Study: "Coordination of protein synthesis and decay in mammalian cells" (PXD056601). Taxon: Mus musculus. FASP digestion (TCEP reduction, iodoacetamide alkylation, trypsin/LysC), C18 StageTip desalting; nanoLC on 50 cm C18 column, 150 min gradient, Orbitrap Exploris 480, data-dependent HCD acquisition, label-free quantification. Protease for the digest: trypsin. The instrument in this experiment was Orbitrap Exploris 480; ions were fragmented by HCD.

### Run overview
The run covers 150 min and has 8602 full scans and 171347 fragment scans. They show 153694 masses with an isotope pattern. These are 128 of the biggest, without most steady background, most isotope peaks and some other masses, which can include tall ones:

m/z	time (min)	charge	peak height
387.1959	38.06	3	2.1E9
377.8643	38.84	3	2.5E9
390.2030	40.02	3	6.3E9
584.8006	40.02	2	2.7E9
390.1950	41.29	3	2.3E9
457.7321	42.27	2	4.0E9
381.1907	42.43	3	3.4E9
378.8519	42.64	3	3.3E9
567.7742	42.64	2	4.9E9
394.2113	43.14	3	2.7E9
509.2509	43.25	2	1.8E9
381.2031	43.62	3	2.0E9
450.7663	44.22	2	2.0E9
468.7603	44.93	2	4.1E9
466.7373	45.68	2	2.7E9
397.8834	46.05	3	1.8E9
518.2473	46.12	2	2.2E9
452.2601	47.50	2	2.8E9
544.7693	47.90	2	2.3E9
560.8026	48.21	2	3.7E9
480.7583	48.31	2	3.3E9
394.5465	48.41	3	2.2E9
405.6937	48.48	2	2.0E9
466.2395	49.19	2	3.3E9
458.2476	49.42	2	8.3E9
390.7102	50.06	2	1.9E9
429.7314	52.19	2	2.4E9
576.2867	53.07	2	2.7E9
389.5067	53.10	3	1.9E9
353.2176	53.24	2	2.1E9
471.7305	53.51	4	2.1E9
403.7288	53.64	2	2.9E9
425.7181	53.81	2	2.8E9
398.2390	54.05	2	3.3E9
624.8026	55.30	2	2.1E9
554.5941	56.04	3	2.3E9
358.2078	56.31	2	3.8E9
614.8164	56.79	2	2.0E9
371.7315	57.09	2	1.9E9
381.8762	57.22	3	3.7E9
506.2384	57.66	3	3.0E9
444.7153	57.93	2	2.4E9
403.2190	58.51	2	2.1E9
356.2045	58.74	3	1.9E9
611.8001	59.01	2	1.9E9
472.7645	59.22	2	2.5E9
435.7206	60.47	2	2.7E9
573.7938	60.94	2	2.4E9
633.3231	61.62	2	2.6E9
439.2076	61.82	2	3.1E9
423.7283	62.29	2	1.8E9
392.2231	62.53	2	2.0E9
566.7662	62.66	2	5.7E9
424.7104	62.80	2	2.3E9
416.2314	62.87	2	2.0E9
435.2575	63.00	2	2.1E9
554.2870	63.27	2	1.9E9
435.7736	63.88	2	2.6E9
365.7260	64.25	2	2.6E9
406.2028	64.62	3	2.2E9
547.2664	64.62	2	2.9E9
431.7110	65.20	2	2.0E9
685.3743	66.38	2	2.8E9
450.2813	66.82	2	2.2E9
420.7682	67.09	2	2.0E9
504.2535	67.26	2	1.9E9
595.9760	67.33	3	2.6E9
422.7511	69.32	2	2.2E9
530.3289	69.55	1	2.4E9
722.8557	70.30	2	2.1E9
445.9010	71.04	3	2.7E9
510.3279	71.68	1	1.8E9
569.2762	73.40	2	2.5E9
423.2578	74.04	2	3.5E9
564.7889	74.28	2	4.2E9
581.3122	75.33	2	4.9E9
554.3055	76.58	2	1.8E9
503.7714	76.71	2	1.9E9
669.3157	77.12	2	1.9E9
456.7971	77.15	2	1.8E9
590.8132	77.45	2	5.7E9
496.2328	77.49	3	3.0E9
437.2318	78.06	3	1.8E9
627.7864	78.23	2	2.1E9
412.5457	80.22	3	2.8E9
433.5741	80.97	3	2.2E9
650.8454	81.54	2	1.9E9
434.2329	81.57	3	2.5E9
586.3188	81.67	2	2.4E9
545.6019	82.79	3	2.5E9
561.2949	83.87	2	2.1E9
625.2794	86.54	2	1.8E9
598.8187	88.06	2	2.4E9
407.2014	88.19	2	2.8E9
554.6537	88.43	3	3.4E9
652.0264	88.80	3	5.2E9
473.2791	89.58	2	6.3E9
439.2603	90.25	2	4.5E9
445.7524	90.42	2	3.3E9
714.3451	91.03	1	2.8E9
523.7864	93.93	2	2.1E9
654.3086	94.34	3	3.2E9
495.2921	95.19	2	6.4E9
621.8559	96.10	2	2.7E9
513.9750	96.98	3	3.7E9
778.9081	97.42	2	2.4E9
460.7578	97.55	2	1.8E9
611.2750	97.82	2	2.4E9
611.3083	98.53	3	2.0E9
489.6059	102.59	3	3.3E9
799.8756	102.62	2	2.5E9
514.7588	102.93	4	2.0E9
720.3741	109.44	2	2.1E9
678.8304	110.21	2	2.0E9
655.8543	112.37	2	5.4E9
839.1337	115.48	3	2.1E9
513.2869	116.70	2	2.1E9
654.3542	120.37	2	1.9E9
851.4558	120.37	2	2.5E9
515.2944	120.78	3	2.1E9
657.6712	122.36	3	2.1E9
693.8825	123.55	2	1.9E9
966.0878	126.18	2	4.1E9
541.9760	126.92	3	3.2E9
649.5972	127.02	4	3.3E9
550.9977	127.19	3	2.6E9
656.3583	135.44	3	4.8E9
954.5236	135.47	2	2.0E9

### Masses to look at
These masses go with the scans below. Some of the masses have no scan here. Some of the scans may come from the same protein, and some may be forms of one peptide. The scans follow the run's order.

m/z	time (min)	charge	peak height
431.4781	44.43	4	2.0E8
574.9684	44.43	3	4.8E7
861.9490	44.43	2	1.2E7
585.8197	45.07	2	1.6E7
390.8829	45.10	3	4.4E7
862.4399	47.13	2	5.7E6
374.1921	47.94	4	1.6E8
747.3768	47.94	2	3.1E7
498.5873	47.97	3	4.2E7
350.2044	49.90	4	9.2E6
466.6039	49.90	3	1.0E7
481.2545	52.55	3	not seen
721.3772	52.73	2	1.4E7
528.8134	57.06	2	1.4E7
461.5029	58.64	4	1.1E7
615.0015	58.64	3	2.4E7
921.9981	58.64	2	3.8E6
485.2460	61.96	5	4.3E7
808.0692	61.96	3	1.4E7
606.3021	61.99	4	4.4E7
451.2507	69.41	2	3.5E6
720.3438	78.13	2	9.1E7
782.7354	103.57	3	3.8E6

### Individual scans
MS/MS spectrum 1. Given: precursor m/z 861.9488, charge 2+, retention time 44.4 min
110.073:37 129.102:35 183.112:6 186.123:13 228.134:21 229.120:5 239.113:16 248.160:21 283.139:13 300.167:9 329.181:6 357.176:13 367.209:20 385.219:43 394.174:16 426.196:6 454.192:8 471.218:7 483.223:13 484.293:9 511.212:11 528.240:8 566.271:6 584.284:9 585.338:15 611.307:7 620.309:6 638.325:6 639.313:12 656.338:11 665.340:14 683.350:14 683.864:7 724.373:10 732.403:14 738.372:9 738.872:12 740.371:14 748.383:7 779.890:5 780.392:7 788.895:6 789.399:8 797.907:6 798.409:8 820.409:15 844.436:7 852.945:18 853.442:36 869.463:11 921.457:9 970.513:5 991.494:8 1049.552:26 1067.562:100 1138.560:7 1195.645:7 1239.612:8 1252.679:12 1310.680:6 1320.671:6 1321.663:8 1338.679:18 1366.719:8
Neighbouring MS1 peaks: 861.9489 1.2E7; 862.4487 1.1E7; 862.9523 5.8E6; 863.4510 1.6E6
Matched peaks:
248.160,y2 +TK
385.219,y3 +H
585.338,y5 +TV
732.403,y6 +F
869.463,y7 +H
970.513,y8 +T
1067.562,y9 +P
1252.679,y11 +GK
1366.719,y12 +N
683.864,y12²⁺
748.383,y13²⁺ +E
228.134,b3 +AGV
357.176,b4 +E
471.218,b5 +N
528.240,b6 +G
656.338,b7 +K
991.494,b10 +PTH
1138.560,b11 +F
1239.612,b12 +T
620.309,b12²⁺
1338.679,b13 +V
738.372,b14²⁺ +H
788.895,b15²⁺ +T
129.102,y1-H2O
367.209,y3-H2O
1049.552,y9-H2O
789.399,y14-NH3²⁺
454.192,b5-NH3
511.212,b6-NH3
638.325,b7-H2O
639.313,b7-NH3
611.307,b12-H2O²⁺
1320.671,b13-H2O
1321.663,b13-NH3
779.890,b15-H2O²⁺
329.181,a4
1310.680,a13
852.945,p-H2O²⁺
853.442,p-NH3²⁺
186.123,int. GK
239.113,int. TH
300.167,int. NGK
584.284,int. PTHFT
683.350,int. PTHFTV
110.073,immonium H
738.872,b14²⁺ iso1
780.392,b15-H2O²⁺ iso1
Best hit: AGVENGKPTHFTVHTK
Certainty: 0.99
Other candidates: none

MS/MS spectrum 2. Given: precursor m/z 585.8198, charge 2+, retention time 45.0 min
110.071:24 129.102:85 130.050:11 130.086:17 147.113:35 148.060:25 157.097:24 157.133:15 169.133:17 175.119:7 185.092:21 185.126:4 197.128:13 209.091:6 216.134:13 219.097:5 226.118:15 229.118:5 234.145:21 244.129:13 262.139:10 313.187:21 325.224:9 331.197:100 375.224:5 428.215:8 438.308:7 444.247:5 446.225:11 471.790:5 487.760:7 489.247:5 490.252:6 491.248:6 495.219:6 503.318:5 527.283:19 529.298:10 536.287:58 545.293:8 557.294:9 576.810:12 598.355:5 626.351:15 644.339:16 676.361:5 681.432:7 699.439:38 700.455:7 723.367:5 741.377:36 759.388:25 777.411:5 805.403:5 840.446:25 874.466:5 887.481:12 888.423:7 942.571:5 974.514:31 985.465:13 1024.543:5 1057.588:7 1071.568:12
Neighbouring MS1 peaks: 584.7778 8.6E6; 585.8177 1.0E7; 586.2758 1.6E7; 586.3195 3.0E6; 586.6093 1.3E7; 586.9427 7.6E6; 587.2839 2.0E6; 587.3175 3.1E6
Matched peaks:
147.113,y1 +K
234.145,y2 +S
331.197,y3 +P
446.225,y4 +D
545.293,y5 +V
759.388,y7 +DV
887.481,y8 +K
444.247,y8²⁺
974.514,y9 +S
487.760,y9²⁺
1071.568,y10 +P
536.287,y10²⁺
197.128,b2 +VP
527.283,b5 +SKD
626.351,b6 +V
840.446,b8 +VD
129.102,y1-H2O
130.086,y1-NH3
216.134,y2-H2O
313.187,y3-H2O
428.215,y4-H2O
741.377,y7-H2O
169.133,a2
598.355,a6
157.097,int. PS-CO
185.092,int. PS
244.129,int. KD
Best hit: VPSKDVVDPSK
Certainty: 0.99
Other candidates: none

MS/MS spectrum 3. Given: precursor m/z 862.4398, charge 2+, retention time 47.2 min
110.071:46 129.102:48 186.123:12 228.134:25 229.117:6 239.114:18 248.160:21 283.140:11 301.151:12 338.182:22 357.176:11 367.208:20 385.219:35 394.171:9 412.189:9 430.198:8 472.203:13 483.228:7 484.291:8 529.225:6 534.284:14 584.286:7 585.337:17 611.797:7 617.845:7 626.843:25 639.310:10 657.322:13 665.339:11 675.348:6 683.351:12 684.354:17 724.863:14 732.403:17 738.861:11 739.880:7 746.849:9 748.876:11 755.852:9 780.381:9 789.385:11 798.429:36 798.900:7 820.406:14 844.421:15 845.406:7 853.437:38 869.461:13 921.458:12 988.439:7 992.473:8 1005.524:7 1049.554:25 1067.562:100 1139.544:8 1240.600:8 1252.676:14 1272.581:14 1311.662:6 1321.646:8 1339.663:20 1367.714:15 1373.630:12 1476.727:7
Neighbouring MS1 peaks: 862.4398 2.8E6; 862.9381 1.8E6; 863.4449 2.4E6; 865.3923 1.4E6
Against scan 1, the neutral mass is about 0.98 Da heavier. The peaks in common include scan 1's b4, y2, y3, y5, y6, y7, y9 and y11. Moved by the same mass: that scan's b5 to 472.203, b6 to 529.225, b7 to 657.322, b10 to 992.473, b11 to 1139.544.
Matched peaks:
248.160,y2 +TK
385.219,y3 +H
484.291,y4 +V
585.337,y5 +T
732.403,y6 +F
869.461,y7 +H
1067.562,y9 +PT
534.284,y9²⁺
1252.676,y11 +GK
626.843,y11²⁺
1367.714,y12 +N[+0.9840]
684.354,y12²⁺
748.876,y13²⁺ +E
228.134,b3 +AGV
357.176,b4 +E
472.203,b5 +N[+0.9840]
529.225,b6 +G
657.322,b7 +K
992.473,b10 +PTH
1139.544,b11 +F
1240.600,b12 +T
1339.663,b13 +V
1476.727,b14 +H
738.861,b14²⁺
789.385,b15²⁺ +T
129.102,y1-H2O
367.208,y3-H2O
1049.554,y9-H2O
675.348,y12-H2O²⁺
639.310,b7-H2O
611.797,b12-H2O²⁺
1321.646,b13-H2O
780.381,b15-H2O²⁺
1311.662,a13
853.437,p-H2O²⁺
186.123,int. GK
229.117,int. VE
239.114,int. TH
301.151,int. N[+0.9840]GK
338.182,int. TVH
584.286,int. PTHFT
683.351,int. PTHFTV
110.071,immonium H
Best hit: AGVEN[+0.9840]GKPTHFTVHTK
Certainty: 0.99
Other candidates: none

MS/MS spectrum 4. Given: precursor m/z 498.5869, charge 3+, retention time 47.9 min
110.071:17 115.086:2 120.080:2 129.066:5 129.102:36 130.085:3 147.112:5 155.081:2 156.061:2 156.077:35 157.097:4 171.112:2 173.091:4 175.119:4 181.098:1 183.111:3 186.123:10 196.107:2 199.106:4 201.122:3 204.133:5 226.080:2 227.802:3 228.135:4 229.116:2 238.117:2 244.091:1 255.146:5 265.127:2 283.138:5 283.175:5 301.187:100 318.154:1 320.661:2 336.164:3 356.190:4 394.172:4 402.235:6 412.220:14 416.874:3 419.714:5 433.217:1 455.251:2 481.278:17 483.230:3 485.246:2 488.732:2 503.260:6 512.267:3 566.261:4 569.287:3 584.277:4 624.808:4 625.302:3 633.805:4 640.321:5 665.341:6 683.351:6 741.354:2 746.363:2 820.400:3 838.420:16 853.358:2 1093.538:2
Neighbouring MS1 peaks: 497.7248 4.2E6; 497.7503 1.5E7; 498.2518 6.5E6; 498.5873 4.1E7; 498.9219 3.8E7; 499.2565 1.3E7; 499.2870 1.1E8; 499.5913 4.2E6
Against scan 1, the neutral mass is about 229.14 Da lighter. The peaks in common include that scan's b3. Shifted by that mass: that scan's y3 to 156.077 (y1 here), y5 to 356.190 (y3 here), y6 to 503.260 (y4 here), y7 to 640.321 (y5 here), y8 to 741.354 (y6 here).
Matched peaks:
156.077,y1 +H
255.146,y2 +V
356.190,y3 +T
503.260,y4 +F
640.321,y5 +H
320.661,y5²⁺
741.354,y6 +T
838.420,y7 +P
419.714,y7²⁺
512.267,y9²⁺ +GK
569.287,y10²⁺ +N
633.805,y11²⁺ +E
683.351,y12²⁺ +V
129.066,b2 +AG
228.135,b3 +V
485.246,y4-H2O
820.400,y7-H2O
624.808,y11-H2O²⁺
625.302,y11-NH3²⁺
283.175,int. GKP
318.154,int. PTH-H2O
336.164,int. PTH
110.071,immonium H
120.080,immonium F
Best hit: AGVENGKPTHFTVH
Certainty: 0.99
Other candidates: none

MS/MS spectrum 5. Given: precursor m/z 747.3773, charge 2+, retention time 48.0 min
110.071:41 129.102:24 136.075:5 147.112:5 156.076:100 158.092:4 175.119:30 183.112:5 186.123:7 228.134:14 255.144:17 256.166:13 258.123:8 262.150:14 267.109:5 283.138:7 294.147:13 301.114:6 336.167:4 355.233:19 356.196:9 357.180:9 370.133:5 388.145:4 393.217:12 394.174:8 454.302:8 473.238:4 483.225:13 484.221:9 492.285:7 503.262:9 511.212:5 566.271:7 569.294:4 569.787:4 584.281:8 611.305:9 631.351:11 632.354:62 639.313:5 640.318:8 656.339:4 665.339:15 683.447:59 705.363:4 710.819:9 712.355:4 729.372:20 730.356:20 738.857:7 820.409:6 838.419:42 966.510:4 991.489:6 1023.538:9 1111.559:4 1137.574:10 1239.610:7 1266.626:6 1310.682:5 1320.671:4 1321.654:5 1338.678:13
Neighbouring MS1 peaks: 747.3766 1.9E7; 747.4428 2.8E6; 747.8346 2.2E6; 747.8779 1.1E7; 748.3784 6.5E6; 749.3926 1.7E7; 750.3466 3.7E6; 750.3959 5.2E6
The same neutral mass as scan 4, in a different charge state and at about the same time. Shared peaks include that scan's b3, y1, y2, y3, y4, y5, y7 and y10²⁺.
Matched peaks:
156.076,y1 +H
255.144,y2 +V
356.196,y3 +T
503.262,y4 +F
640.318,y5 +H
838.419,y7 +PT
966.510,y8 +K
1023.538,y9 +G
1137.574,y10 +N
569.294,y10²⁺
1266.626,y11 +E
228.134,b3 +AGV
357.180,b4 +E
656.339,b7 +NGK
991.489,b10 +PTH
569.787,b11²⁺ +F
1239.610,b12 +T
1338.678,b13 +V
820.409,y7-H2O
511.212,b6-NH3
639.313,b7-NH3
611.305,b12-H2O²⁺
1320.671,b13-H2O
1321.654,b13-NH3
1310.682,a13
738.857,p-NH3²⁺
186.123,int. GK
301.114,int. ENG
336.167,int. PTH
584.281,int. PTHFT
110.071,immonium H
Best hit: AGVENGKPTHFTVH
Certainty: 0.99
Other candidates: none

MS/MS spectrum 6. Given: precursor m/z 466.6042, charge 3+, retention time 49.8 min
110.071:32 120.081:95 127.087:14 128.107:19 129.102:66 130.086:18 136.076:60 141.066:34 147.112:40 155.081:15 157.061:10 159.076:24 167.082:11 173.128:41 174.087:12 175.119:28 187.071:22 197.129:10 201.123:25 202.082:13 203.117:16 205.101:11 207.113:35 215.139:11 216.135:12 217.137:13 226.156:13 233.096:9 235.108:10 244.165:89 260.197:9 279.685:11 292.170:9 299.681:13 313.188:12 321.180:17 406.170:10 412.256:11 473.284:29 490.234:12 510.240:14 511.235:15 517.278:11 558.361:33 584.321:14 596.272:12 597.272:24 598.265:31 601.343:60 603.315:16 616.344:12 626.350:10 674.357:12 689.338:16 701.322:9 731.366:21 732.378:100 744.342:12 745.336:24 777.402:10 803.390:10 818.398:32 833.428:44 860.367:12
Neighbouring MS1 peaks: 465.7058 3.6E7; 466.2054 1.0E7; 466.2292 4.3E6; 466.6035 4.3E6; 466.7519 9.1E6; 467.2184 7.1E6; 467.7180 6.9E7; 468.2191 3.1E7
Relative to scan 2, this peptide measures about 227.17 Da heavier. Shared peaks include scan 2's b2, b6 and y1. Shifted by that mass, divided by the ion's charge: that scan's y3 to 558.361 (y5 here), y9²⁺ to 601.343 (y11²⁺ here).
Matched peaks:
147.112,y1 +K
558.361,y5
279.685,y5²⁺
601.343,y11²⁺
197.129,b2 +VP
412.256,b4 +SK
626.350,b6 +DV
129.102,y1-H2O
130.086,y1-NH3
Best hit: VPSKDVVDPSKVK
Certainty: 0.90
Other candidates: none

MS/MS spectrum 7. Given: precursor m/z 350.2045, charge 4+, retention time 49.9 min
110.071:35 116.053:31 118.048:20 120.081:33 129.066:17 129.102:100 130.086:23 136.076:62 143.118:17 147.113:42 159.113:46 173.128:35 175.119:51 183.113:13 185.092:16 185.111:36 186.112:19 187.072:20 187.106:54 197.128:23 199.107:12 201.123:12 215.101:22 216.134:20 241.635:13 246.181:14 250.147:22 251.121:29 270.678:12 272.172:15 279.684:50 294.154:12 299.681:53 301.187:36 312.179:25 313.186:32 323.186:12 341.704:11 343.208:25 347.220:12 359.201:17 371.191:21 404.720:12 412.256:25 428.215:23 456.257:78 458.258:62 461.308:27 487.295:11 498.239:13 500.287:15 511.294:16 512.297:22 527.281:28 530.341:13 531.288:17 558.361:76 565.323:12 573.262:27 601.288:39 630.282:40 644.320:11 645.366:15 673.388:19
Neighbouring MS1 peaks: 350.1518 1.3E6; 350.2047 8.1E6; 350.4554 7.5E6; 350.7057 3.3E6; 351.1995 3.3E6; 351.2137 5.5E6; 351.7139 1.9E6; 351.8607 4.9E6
The same neutral mass as scan 6, at another charge and at about the same time. The peaks in common include scan 6's b2, b4, y1, y5 and y5²⁺.
Matched peaks:
147.113,y1 +K
246.181,y2 +V
461.308,y4 +SK
558.361,y5 +P
279.684,y5²⁺
673.388,y6 +D
197.128,b2 +VP
412.256,b4 +SK
527.281,b5 +D
129.102,y1-H2O
130.086,y1-NH3
270.678,y5-H2O²⁺
Best hit: VPSKDVVDPSKVK
Certainty: 0.99
Other candidates: none

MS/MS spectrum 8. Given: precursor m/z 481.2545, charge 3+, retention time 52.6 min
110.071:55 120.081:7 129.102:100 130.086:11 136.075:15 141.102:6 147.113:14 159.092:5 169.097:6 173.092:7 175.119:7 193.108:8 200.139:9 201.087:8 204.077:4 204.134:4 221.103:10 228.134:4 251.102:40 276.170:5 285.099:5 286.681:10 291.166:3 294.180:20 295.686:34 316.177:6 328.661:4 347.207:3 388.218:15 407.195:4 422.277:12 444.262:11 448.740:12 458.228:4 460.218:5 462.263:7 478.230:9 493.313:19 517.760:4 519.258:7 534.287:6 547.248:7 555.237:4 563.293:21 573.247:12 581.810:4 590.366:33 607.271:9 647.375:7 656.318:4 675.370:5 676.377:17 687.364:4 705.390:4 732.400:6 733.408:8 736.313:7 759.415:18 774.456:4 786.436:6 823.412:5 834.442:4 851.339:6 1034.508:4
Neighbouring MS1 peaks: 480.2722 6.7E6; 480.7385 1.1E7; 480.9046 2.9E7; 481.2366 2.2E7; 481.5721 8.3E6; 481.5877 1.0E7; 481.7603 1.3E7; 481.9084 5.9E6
Matched peaks:
147.113,y1 +K
204.134,y2 +G
291.166,y3 +S
388.218,y4 +P
519.258,y5 +M
656.318,y6 +H
328.661,y6²⁺
687.364,b7
786.436,b8 +V
129.102,y1-H2O
130.086,y1-NH3
169.097,b2-NH3
110.071,immonium H
Best hit: KGEITGTVHMPSGK
Certainty: 0.99
Other candidates: none
Likely also present: DYKAEEDPAKFK (3+, m/z 480.90): y2 294.180, b3 407.195, y3 422.277, b4 478.230, y4 493.313, y5 590.366, b5 607.271, y6 705.390, b6 736.313, b7 851.339, y9 1034.508

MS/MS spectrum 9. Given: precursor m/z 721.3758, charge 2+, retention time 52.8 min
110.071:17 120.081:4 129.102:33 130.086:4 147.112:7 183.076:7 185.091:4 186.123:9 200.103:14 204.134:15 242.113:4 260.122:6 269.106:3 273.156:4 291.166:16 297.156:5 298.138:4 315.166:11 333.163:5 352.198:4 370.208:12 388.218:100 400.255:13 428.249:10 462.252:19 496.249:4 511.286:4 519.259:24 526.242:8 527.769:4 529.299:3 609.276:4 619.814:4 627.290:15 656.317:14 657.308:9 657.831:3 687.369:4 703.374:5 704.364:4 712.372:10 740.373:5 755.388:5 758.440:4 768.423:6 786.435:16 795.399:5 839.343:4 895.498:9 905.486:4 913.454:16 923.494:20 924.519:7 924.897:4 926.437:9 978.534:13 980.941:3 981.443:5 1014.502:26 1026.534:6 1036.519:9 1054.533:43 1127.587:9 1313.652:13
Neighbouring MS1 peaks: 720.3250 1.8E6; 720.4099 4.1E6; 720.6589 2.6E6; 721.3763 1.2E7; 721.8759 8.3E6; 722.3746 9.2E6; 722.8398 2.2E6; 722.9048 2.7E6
Same neutral mass as scan 8, in a different charge state and at about the same time. The peaks in common include that scan's b7, b8, y1, y2, y3, y4, y5 and y6.
Matched peaks:
147.112,y1 +K
204.134,y2 +G
291.166,y3 +S
388.218,y4 +P
519.259,y5 +M
656.317,y6 +H
755.388,y7 +V
913.454,y9 +GT
1014.502,y10 +T
1127.587,y11 +I
1313.652,y13 +GE
186.123,b2 +KG
315.166,b3 +E
428.249,b4 +I
529.299,b5 +T
687.369,b7 +GT
786.435,b8 +V
923.494,b9 +H
462.252,b9²⁺
1054.533,b10 +M
527.769,b10²⁺
619.814,b12²⁺ +PS
129.102,y1-H2O
130.086,y1-NH3
273.156,y3-H2O
370.208,y4-H2O
297.156,b3-H2O
298.138,b3-NH3
511.286,b5-H2O
768.423,b8-H2O
905.486,b9-H2O
1036.519,b10-H2O
400.255,a4
758.440,a8
895.498,a9
1026.534,a10
712.372,p-H2O²⁺
185.091,int. PS
242.113,int. PSG
260.122,int. TGT
269.106,int. HM
110.071,immonium H
Best hit: KGEITGTVHMPSGK
Certainty: 0.99
Other candidates: none

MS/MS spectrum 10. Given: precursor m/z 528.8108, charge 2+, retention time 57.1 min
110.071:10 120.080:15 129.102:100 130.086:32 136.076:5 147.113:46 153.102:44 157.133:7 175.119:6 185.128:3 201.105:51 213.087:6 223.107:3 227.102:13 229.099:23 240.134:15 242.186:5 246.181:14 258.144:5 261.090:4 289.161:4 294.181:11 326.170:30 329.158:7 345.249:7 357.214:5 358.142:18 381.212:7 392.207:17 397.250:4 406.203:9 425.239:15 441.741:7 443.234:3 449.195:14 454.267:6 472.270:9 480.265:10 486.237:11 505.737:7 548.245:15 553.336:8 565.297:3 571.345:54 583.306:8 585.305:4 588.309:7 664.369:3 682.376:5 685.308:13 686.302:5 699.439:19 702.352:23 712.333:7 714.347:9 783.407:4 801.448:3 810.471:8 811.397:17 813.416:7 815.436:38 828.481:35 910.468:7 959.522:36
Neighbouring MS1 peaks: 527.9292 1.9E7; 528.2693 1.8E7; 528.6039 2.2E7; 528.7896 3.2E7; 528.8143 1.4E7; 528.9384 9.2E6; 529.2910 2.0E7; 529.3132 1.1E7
Matched peaks:
175.119,y1 +R
289.161,y2 +N
588.309,y5 +GLE
702.352,y6 +N
815.436,y7 +I
472.270,y8²⁺ +K
242.186,b2 +IK
Best hit: IKINGLENR
Certainty: 0.90
Other candidates: none

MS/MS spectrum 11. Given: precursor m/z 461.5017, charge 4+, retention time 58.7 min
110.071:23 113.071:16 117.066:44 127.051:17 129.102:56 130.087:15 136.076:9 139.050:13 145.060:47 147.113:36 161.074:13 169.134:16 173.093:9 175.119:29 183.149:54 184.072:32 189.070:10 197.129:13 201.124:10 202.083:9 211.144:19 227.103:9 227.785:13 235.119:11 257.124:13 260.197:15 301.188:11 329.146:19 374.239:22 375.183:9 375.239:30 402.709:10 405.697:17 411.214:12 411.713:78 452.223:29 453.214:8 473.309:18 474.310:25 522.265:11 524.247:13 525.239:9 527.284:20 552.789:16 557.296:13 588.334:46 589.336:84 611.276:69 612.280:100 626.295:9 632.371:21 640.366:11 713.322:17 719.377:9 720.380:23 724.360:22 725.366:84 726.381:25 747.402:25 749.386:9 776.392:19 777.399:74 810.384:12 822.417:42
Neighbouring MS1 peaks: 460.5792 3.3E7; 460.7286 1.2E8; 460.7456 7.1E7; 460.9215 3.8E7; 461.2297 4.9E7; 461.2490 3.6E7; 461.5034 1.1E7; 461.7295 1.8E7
Matched peaks:
175.119,y1 +R
375.239,y3 +TV
474.310,y4 +V
632.371,y6 +GT
747.402,y7 +D
552.789,y10²⁺ +DNK
822.417,y15²⁺
301.188,b3 +KAT
527.284,b5 +PE
640.366,b6 +I
726.381,b14-NH3²⁺
776.392,b15-H2O²⁺
Best hit: KATPEIVDNKDGTVTVR
Certainty: 0.99
Other candidates: none

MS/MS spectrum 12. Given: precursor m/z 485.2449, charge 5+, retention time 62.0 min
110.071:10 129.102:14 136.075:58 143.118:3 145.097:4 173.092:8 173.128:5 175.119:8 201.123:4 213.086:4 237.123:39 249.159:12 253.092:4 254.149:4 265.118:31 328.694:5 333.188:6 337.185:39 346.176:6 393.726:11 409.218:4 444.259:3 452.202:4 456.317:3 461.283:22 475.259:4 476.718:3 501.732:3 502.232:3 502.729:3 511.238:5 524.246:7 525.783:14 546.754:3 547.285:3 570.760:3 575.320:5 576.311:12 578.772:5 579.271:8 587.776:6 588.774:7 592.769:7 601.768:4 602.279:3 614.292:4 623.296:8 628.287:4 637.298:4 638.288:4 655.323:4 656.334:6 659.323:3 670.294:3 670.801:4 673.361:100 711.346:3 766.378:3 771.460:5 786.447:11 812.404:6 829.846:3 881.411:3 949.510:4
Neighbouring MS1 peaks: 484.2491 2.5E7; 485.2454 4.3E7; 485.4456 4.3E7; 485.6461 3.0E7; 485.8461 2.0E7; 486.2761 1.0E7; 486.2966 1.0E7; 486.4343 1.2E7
Matched peaks:
175.119,y1 +R
333.188,y3 +TG
461.283,y4 +K
576.311,y5 +D
673.361,y6 +P
337.185,y6²⁺
786.447,y7 +I
393.726,y7²⁺
949.510,y8 +Y
475.259,y8²⁺
525.783,y9²⁺ +T
575.320,y10²⁺ +V
173.092,b2 +AT
409.218,b4 +VH
524.246,b5 +D
638.288,b6 +N
766.378,b7 +K
881.411,b8 +D
637.298,b12²⁺
444.259,y4-NH3
656.334,y6-NH3
254.149,b3-H2O
511.238,b10-H2O²⁺
592.769,b11-H2O²⁺
628.287,b12-H2O²⁺
145.097,a2
173.128,int. TV-CO
201.123,int. TV
213.086,int. PD
237.123,int. TY-CO
253.092,int. HD
265.118,int. TY
110.071,immonium H
136.075,immonium Y
Best hit: ATVHDNKDGTYAVTYIPDKTGR
Certainty: 0.99
Other candidates: none

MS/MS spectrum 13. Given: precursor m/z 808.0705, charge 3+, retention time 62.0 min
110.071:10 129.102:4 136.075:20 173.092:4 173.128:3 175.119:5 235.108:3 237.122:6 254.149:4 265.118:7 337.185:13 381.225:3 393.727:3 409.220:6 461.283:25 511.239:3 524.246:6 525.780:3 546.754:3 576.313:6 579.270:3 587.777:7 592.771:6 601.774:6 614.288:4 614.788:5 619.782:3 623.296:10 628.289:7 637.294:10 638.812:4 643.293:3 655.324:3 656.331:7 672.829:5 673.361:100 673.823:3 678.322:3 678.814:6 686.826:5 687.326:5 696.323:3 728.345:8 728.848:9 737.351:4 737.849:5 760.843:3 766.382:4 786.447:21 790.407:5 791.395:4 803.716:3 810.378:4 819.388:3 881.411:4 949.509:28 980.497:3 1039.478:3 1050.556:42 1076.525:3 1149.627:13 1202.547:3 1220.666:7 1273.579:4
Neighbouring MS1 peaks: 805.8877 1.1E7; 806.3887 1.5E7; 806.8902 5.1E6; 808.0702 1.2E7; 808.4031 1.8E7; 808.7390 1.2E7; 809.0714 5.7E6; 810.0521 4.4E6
The same neutral mass as scan 12, in a different charge state and at about the same time. Recurring here: scan 12's y4, y5, y6, y6²⁺, y7, y7²⁺, y8 and y9²⁺.
Matched peaks:
175.119,y1 +R
461.283,y4 +KTG
576.313,y5 +D
673.361,y6 +P
337.185,y6²⁺
786.447,y7 +I
393.727,y7²⁺
949.509,y8 +Y
1050.556,y9 +T
525.780,y9²⁺
1149.627,y10 +V
1220.666,y11 +A
173.092,b2 +AT
409.220,b4 +VH
524.246,b5 +D
766.382,b7 +NK
881.411,b8 +D
1039.478,b10 +GT
1202.547,b11 +Y
601.774,b11²⁺
1273.579,b12 +A
637.294,b12²⁺
686.826,b13²⁺ +V
737.351,b14²⁺ +T
656.331,y6-NH3
254.149,b3-H2O
511.239,b10-H2O²⁺
592.771,b11-H2O²⁺
628.289,b12-H2O²⁺
728.345,b14-H2O²⁺
381.225,a4
235.108,int. YA
237.122,int. TY-CO
265.118,int. TY
110.071,immonium H
136.075,immonium Y
687.326,b13²⁺ iso1
728.848,b14-H2O²⁺ iso1
737.849,b14²⁺ iso1
Best hit: ATVHDNKDGTYAVTYIPDKTGR
Certainty: 0.99
Other candidates: none

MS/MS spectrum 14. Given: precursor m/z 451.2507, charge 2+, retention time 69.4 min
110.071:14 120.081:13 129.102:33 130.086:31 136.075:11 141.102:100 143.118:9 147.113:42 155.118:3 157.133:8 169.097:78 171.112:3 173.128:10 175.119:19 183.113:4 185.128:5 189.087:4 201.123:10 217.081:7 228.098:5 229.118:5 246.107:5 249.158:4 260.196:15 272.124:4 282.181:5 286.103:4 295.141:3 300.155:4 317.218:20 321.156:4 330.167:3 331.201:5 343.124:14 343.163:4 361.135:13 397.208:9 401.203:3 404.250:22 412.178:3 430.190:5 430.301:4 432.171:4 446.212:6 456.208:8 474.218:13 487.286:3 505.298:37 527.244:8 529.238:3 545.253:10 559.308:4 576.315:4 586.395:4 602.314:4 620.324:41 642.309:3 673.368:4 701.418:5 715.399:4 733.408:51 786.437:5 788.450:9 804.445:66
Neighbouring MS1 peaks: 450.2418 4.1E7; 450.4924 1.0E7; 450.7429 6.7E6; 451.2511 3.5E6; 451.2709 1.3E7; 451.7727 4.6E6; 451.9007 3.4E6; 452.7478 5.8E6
Matched peaks:
147.113,y1 +K
260.196,y2 +I
317.218,y3 +G
404.250,y4 +S
505.298,y5 +T
620.324,y6 +D
733.408,y7 +I
804.445,y8 +A
169.097,b2 +PA
282.181,b3 +I
397.208,b4 +D
642.309,b7 +TSG
129.102,y1-H2O
130.086,y1-NH3
487.286,y5-H2O
602.314,y6-H2O
715.399,y7-H2O
786.437,y8-H2O
141.102,a2
143.118,int. GI-CO
157.133,int. AI-CO
171.112,int. GI
185.128,int. AI
189.087,int. TS
201.123,int. ID-CO
217.081,int. DT
228.098,int. TSG-H2O
229.118,int. ID
246.107,int. TSG
300.155,int. AID
330.167,int. IDT
361.135,int. DTSG
401.203,int. AIDT
Best hit: PAIDTSGIK
Certainty: 0.99
Other candidates: none

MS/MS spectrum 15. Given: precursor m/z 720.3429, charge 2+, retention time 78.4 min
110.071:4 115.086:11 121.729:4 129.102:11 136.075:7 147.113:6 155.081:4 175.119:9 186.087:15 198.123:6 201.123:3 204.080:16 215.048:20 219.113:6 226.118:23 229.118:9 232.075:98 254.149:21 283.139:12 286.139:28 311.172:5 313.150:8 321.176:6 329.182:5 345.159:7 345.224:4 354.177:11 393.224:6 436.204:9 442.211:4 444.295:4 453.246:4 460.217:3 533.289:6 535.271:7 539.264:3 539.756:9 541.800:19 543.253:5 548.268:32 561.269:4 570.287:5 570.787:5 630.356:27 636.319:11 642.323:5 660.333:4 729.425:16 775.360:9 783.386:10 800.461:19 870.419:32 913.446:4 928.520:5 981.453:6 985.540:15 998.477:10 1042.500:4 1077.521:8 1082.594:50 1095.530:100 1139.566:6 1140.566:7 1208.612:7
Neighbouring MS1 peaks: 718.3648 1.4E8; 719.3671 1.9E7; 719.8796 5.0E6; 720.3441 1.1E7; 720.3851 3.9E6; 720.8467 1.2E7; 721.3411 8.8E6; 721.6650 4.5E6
Matched peaks:
147.113,y1 +K
321.176,y3 +SS
436.204,y4 +D
535.271,y5 +V
636.319,y6 +T
783.386,y7 +F
870.419,y8 +S
998.477,y9 +Q
1095.530,y10 +P
548.268,y10²⁺
1208.612,y11 +I
232.075,b2 +AC[+57.0215]
345.159,b3 +I
442.211,b4 +P
129.102,y1-H2O
981.453,y9-NH3
1077.521,y10-H2O
539.264,y10-H2O²⁺
539.756,y10-NH3²⁺
204.080,a2
198.123,int. PQ-CO
201.123,int. TV
226.118,int. PQ
313.150,int. PQS
460.217,int. PQSF
561.269,int. PQSFT
660.333,int. PQSFTV
Best hit: AC[+57.0215]IPQSFTVDSSK
Certainty: 0.99
Other candidates: none

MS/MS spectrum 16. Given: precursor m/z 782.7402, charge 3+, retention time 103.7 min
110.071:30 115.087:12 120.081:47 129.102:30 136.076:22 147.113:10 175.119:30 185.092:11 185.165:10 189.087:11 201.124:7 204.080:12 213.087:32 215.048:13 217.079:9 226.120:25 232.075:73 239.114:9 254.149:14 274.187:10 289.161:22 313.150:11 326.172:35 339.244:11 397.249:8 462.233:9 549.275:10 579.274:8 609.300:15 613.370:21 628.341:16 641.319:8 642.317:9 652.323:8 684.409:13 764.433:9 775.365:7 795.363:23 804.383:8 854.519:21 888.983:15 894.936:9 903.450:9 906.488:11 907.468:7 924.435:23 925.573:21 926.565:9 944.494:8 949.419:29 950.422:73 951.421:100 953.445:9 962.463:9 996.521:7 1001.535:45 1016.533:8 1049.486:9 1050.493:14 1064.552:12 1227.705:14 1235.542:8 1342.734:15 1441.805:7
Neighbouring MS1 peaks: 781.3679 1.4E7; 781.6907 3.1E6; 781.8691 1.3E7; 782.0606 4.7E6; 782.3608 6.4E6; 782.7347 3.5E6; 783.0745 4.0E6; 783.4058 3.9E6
Relative to scan 15, this peptide measures about 906.53 Da heavier. Shared peaks include scan 15's b2. Moved by the same mass, divided by the ion's charge: scan 15's y3 to 1227.705 (y12 here), y4 to 1342.734 (y13 here), y5 to 1441.805 (y14 here), y10²⁺ to 1001.535 (y19²⁺ here).
Matched peaks:
175.119,y1 +R
274.187,y2 +V
613.370,y5 +PLE
684.409,y6 +A
854.519,y8 +GL
1227.705,y12
1342.734,y13 +D
1441.805,y14 +V
888.983,y17²⁺ +SFT
1001.535,y19²⁺ +PQ
232.075,b2 +AC[+57.0215]
804.383,b7
775.365,b15²⁺
944.494,y18-NH3²⁺
204.080,a2
313.150,int. PQS
120.081,immonium F
Best hit: AC[+57.0215]IPQSFTVDSSKAGLAPLEVR
Certainty: 0.99
Other candidates: none

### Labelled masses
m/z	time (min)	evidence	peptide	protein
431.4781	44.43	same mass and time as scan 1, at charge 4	AGVENGKPTHFTVHTK	Flnb
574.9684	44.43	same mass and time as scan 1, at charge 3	AGVENGKPTHFTVHTK	Flnb
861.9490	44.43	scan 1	AGVENGKPTHFTVHTK	Flnb
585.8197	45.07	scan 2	VPSKDVVDPSK	Flnb
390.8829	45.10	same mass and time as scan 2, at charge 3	VPSKDVVDPSK	Flnb
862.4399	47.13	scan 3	AGVEN[+0.9840]GKPTHFTVHTK	Flnb
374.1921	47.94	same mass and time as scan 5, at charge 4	AGVENGKPTHFTVH	Flnb
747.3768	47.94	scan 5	AGVENGKPTHFTVH	Flnb
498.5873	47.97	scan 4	AGVENGKPTHFTVH	Flnb
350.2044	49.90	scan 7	VPSKDVVDPSKVK	Flnb
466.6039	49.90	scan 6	VPSKDVVDPSKVK	Flnb
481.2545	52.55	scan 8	KGEITGTVHMPSGK	Flnb
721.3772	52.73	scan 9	KGEITGTVHMPSGK	Flnb
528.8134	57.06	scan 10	IKINGLENR	Flnb
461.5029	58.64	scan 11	KATPEIVDNKDGTVTVR	Flnb
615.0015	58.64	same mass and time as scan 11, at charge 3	KATPEIVDNKDGTVTVR	Flnb
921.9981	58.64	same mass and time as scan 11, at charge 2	KATPEIVDNKDGTVTVR	Flnb
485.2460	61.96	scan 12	ATVHDNKDGTYAVTYIPDKTGR	Flnb
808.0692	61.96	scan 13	ATVHDNKDGTYAVTYIPDKTGR	Flnb
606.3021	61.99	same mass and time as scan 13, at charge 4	ATVHDNKDGTYAVTYIPDKTGR	Flnb
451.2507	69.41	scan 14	PAIDTSGIK	Flnb
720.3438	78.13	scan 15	AC[+57.0215]IPQSFTVDSSK	Flnb
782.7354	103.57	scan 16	AC[+57.0215]IPQSFTVDSSKAGLAPLEVR	Flnb

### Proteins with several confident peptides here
- Scans 1, 2, 3, 4, 5, 6, 7, 8, 9, 10, 11, 12, 13, 14, 15 and 16: 11 peptides of Filamin-B (Flnb, Q80X90). These scans cover residues 858-873, 947-955, 1224-1232, 1413-1425, 1437-1458, 1566-1587 and 1757-1787 of its 2602 residues.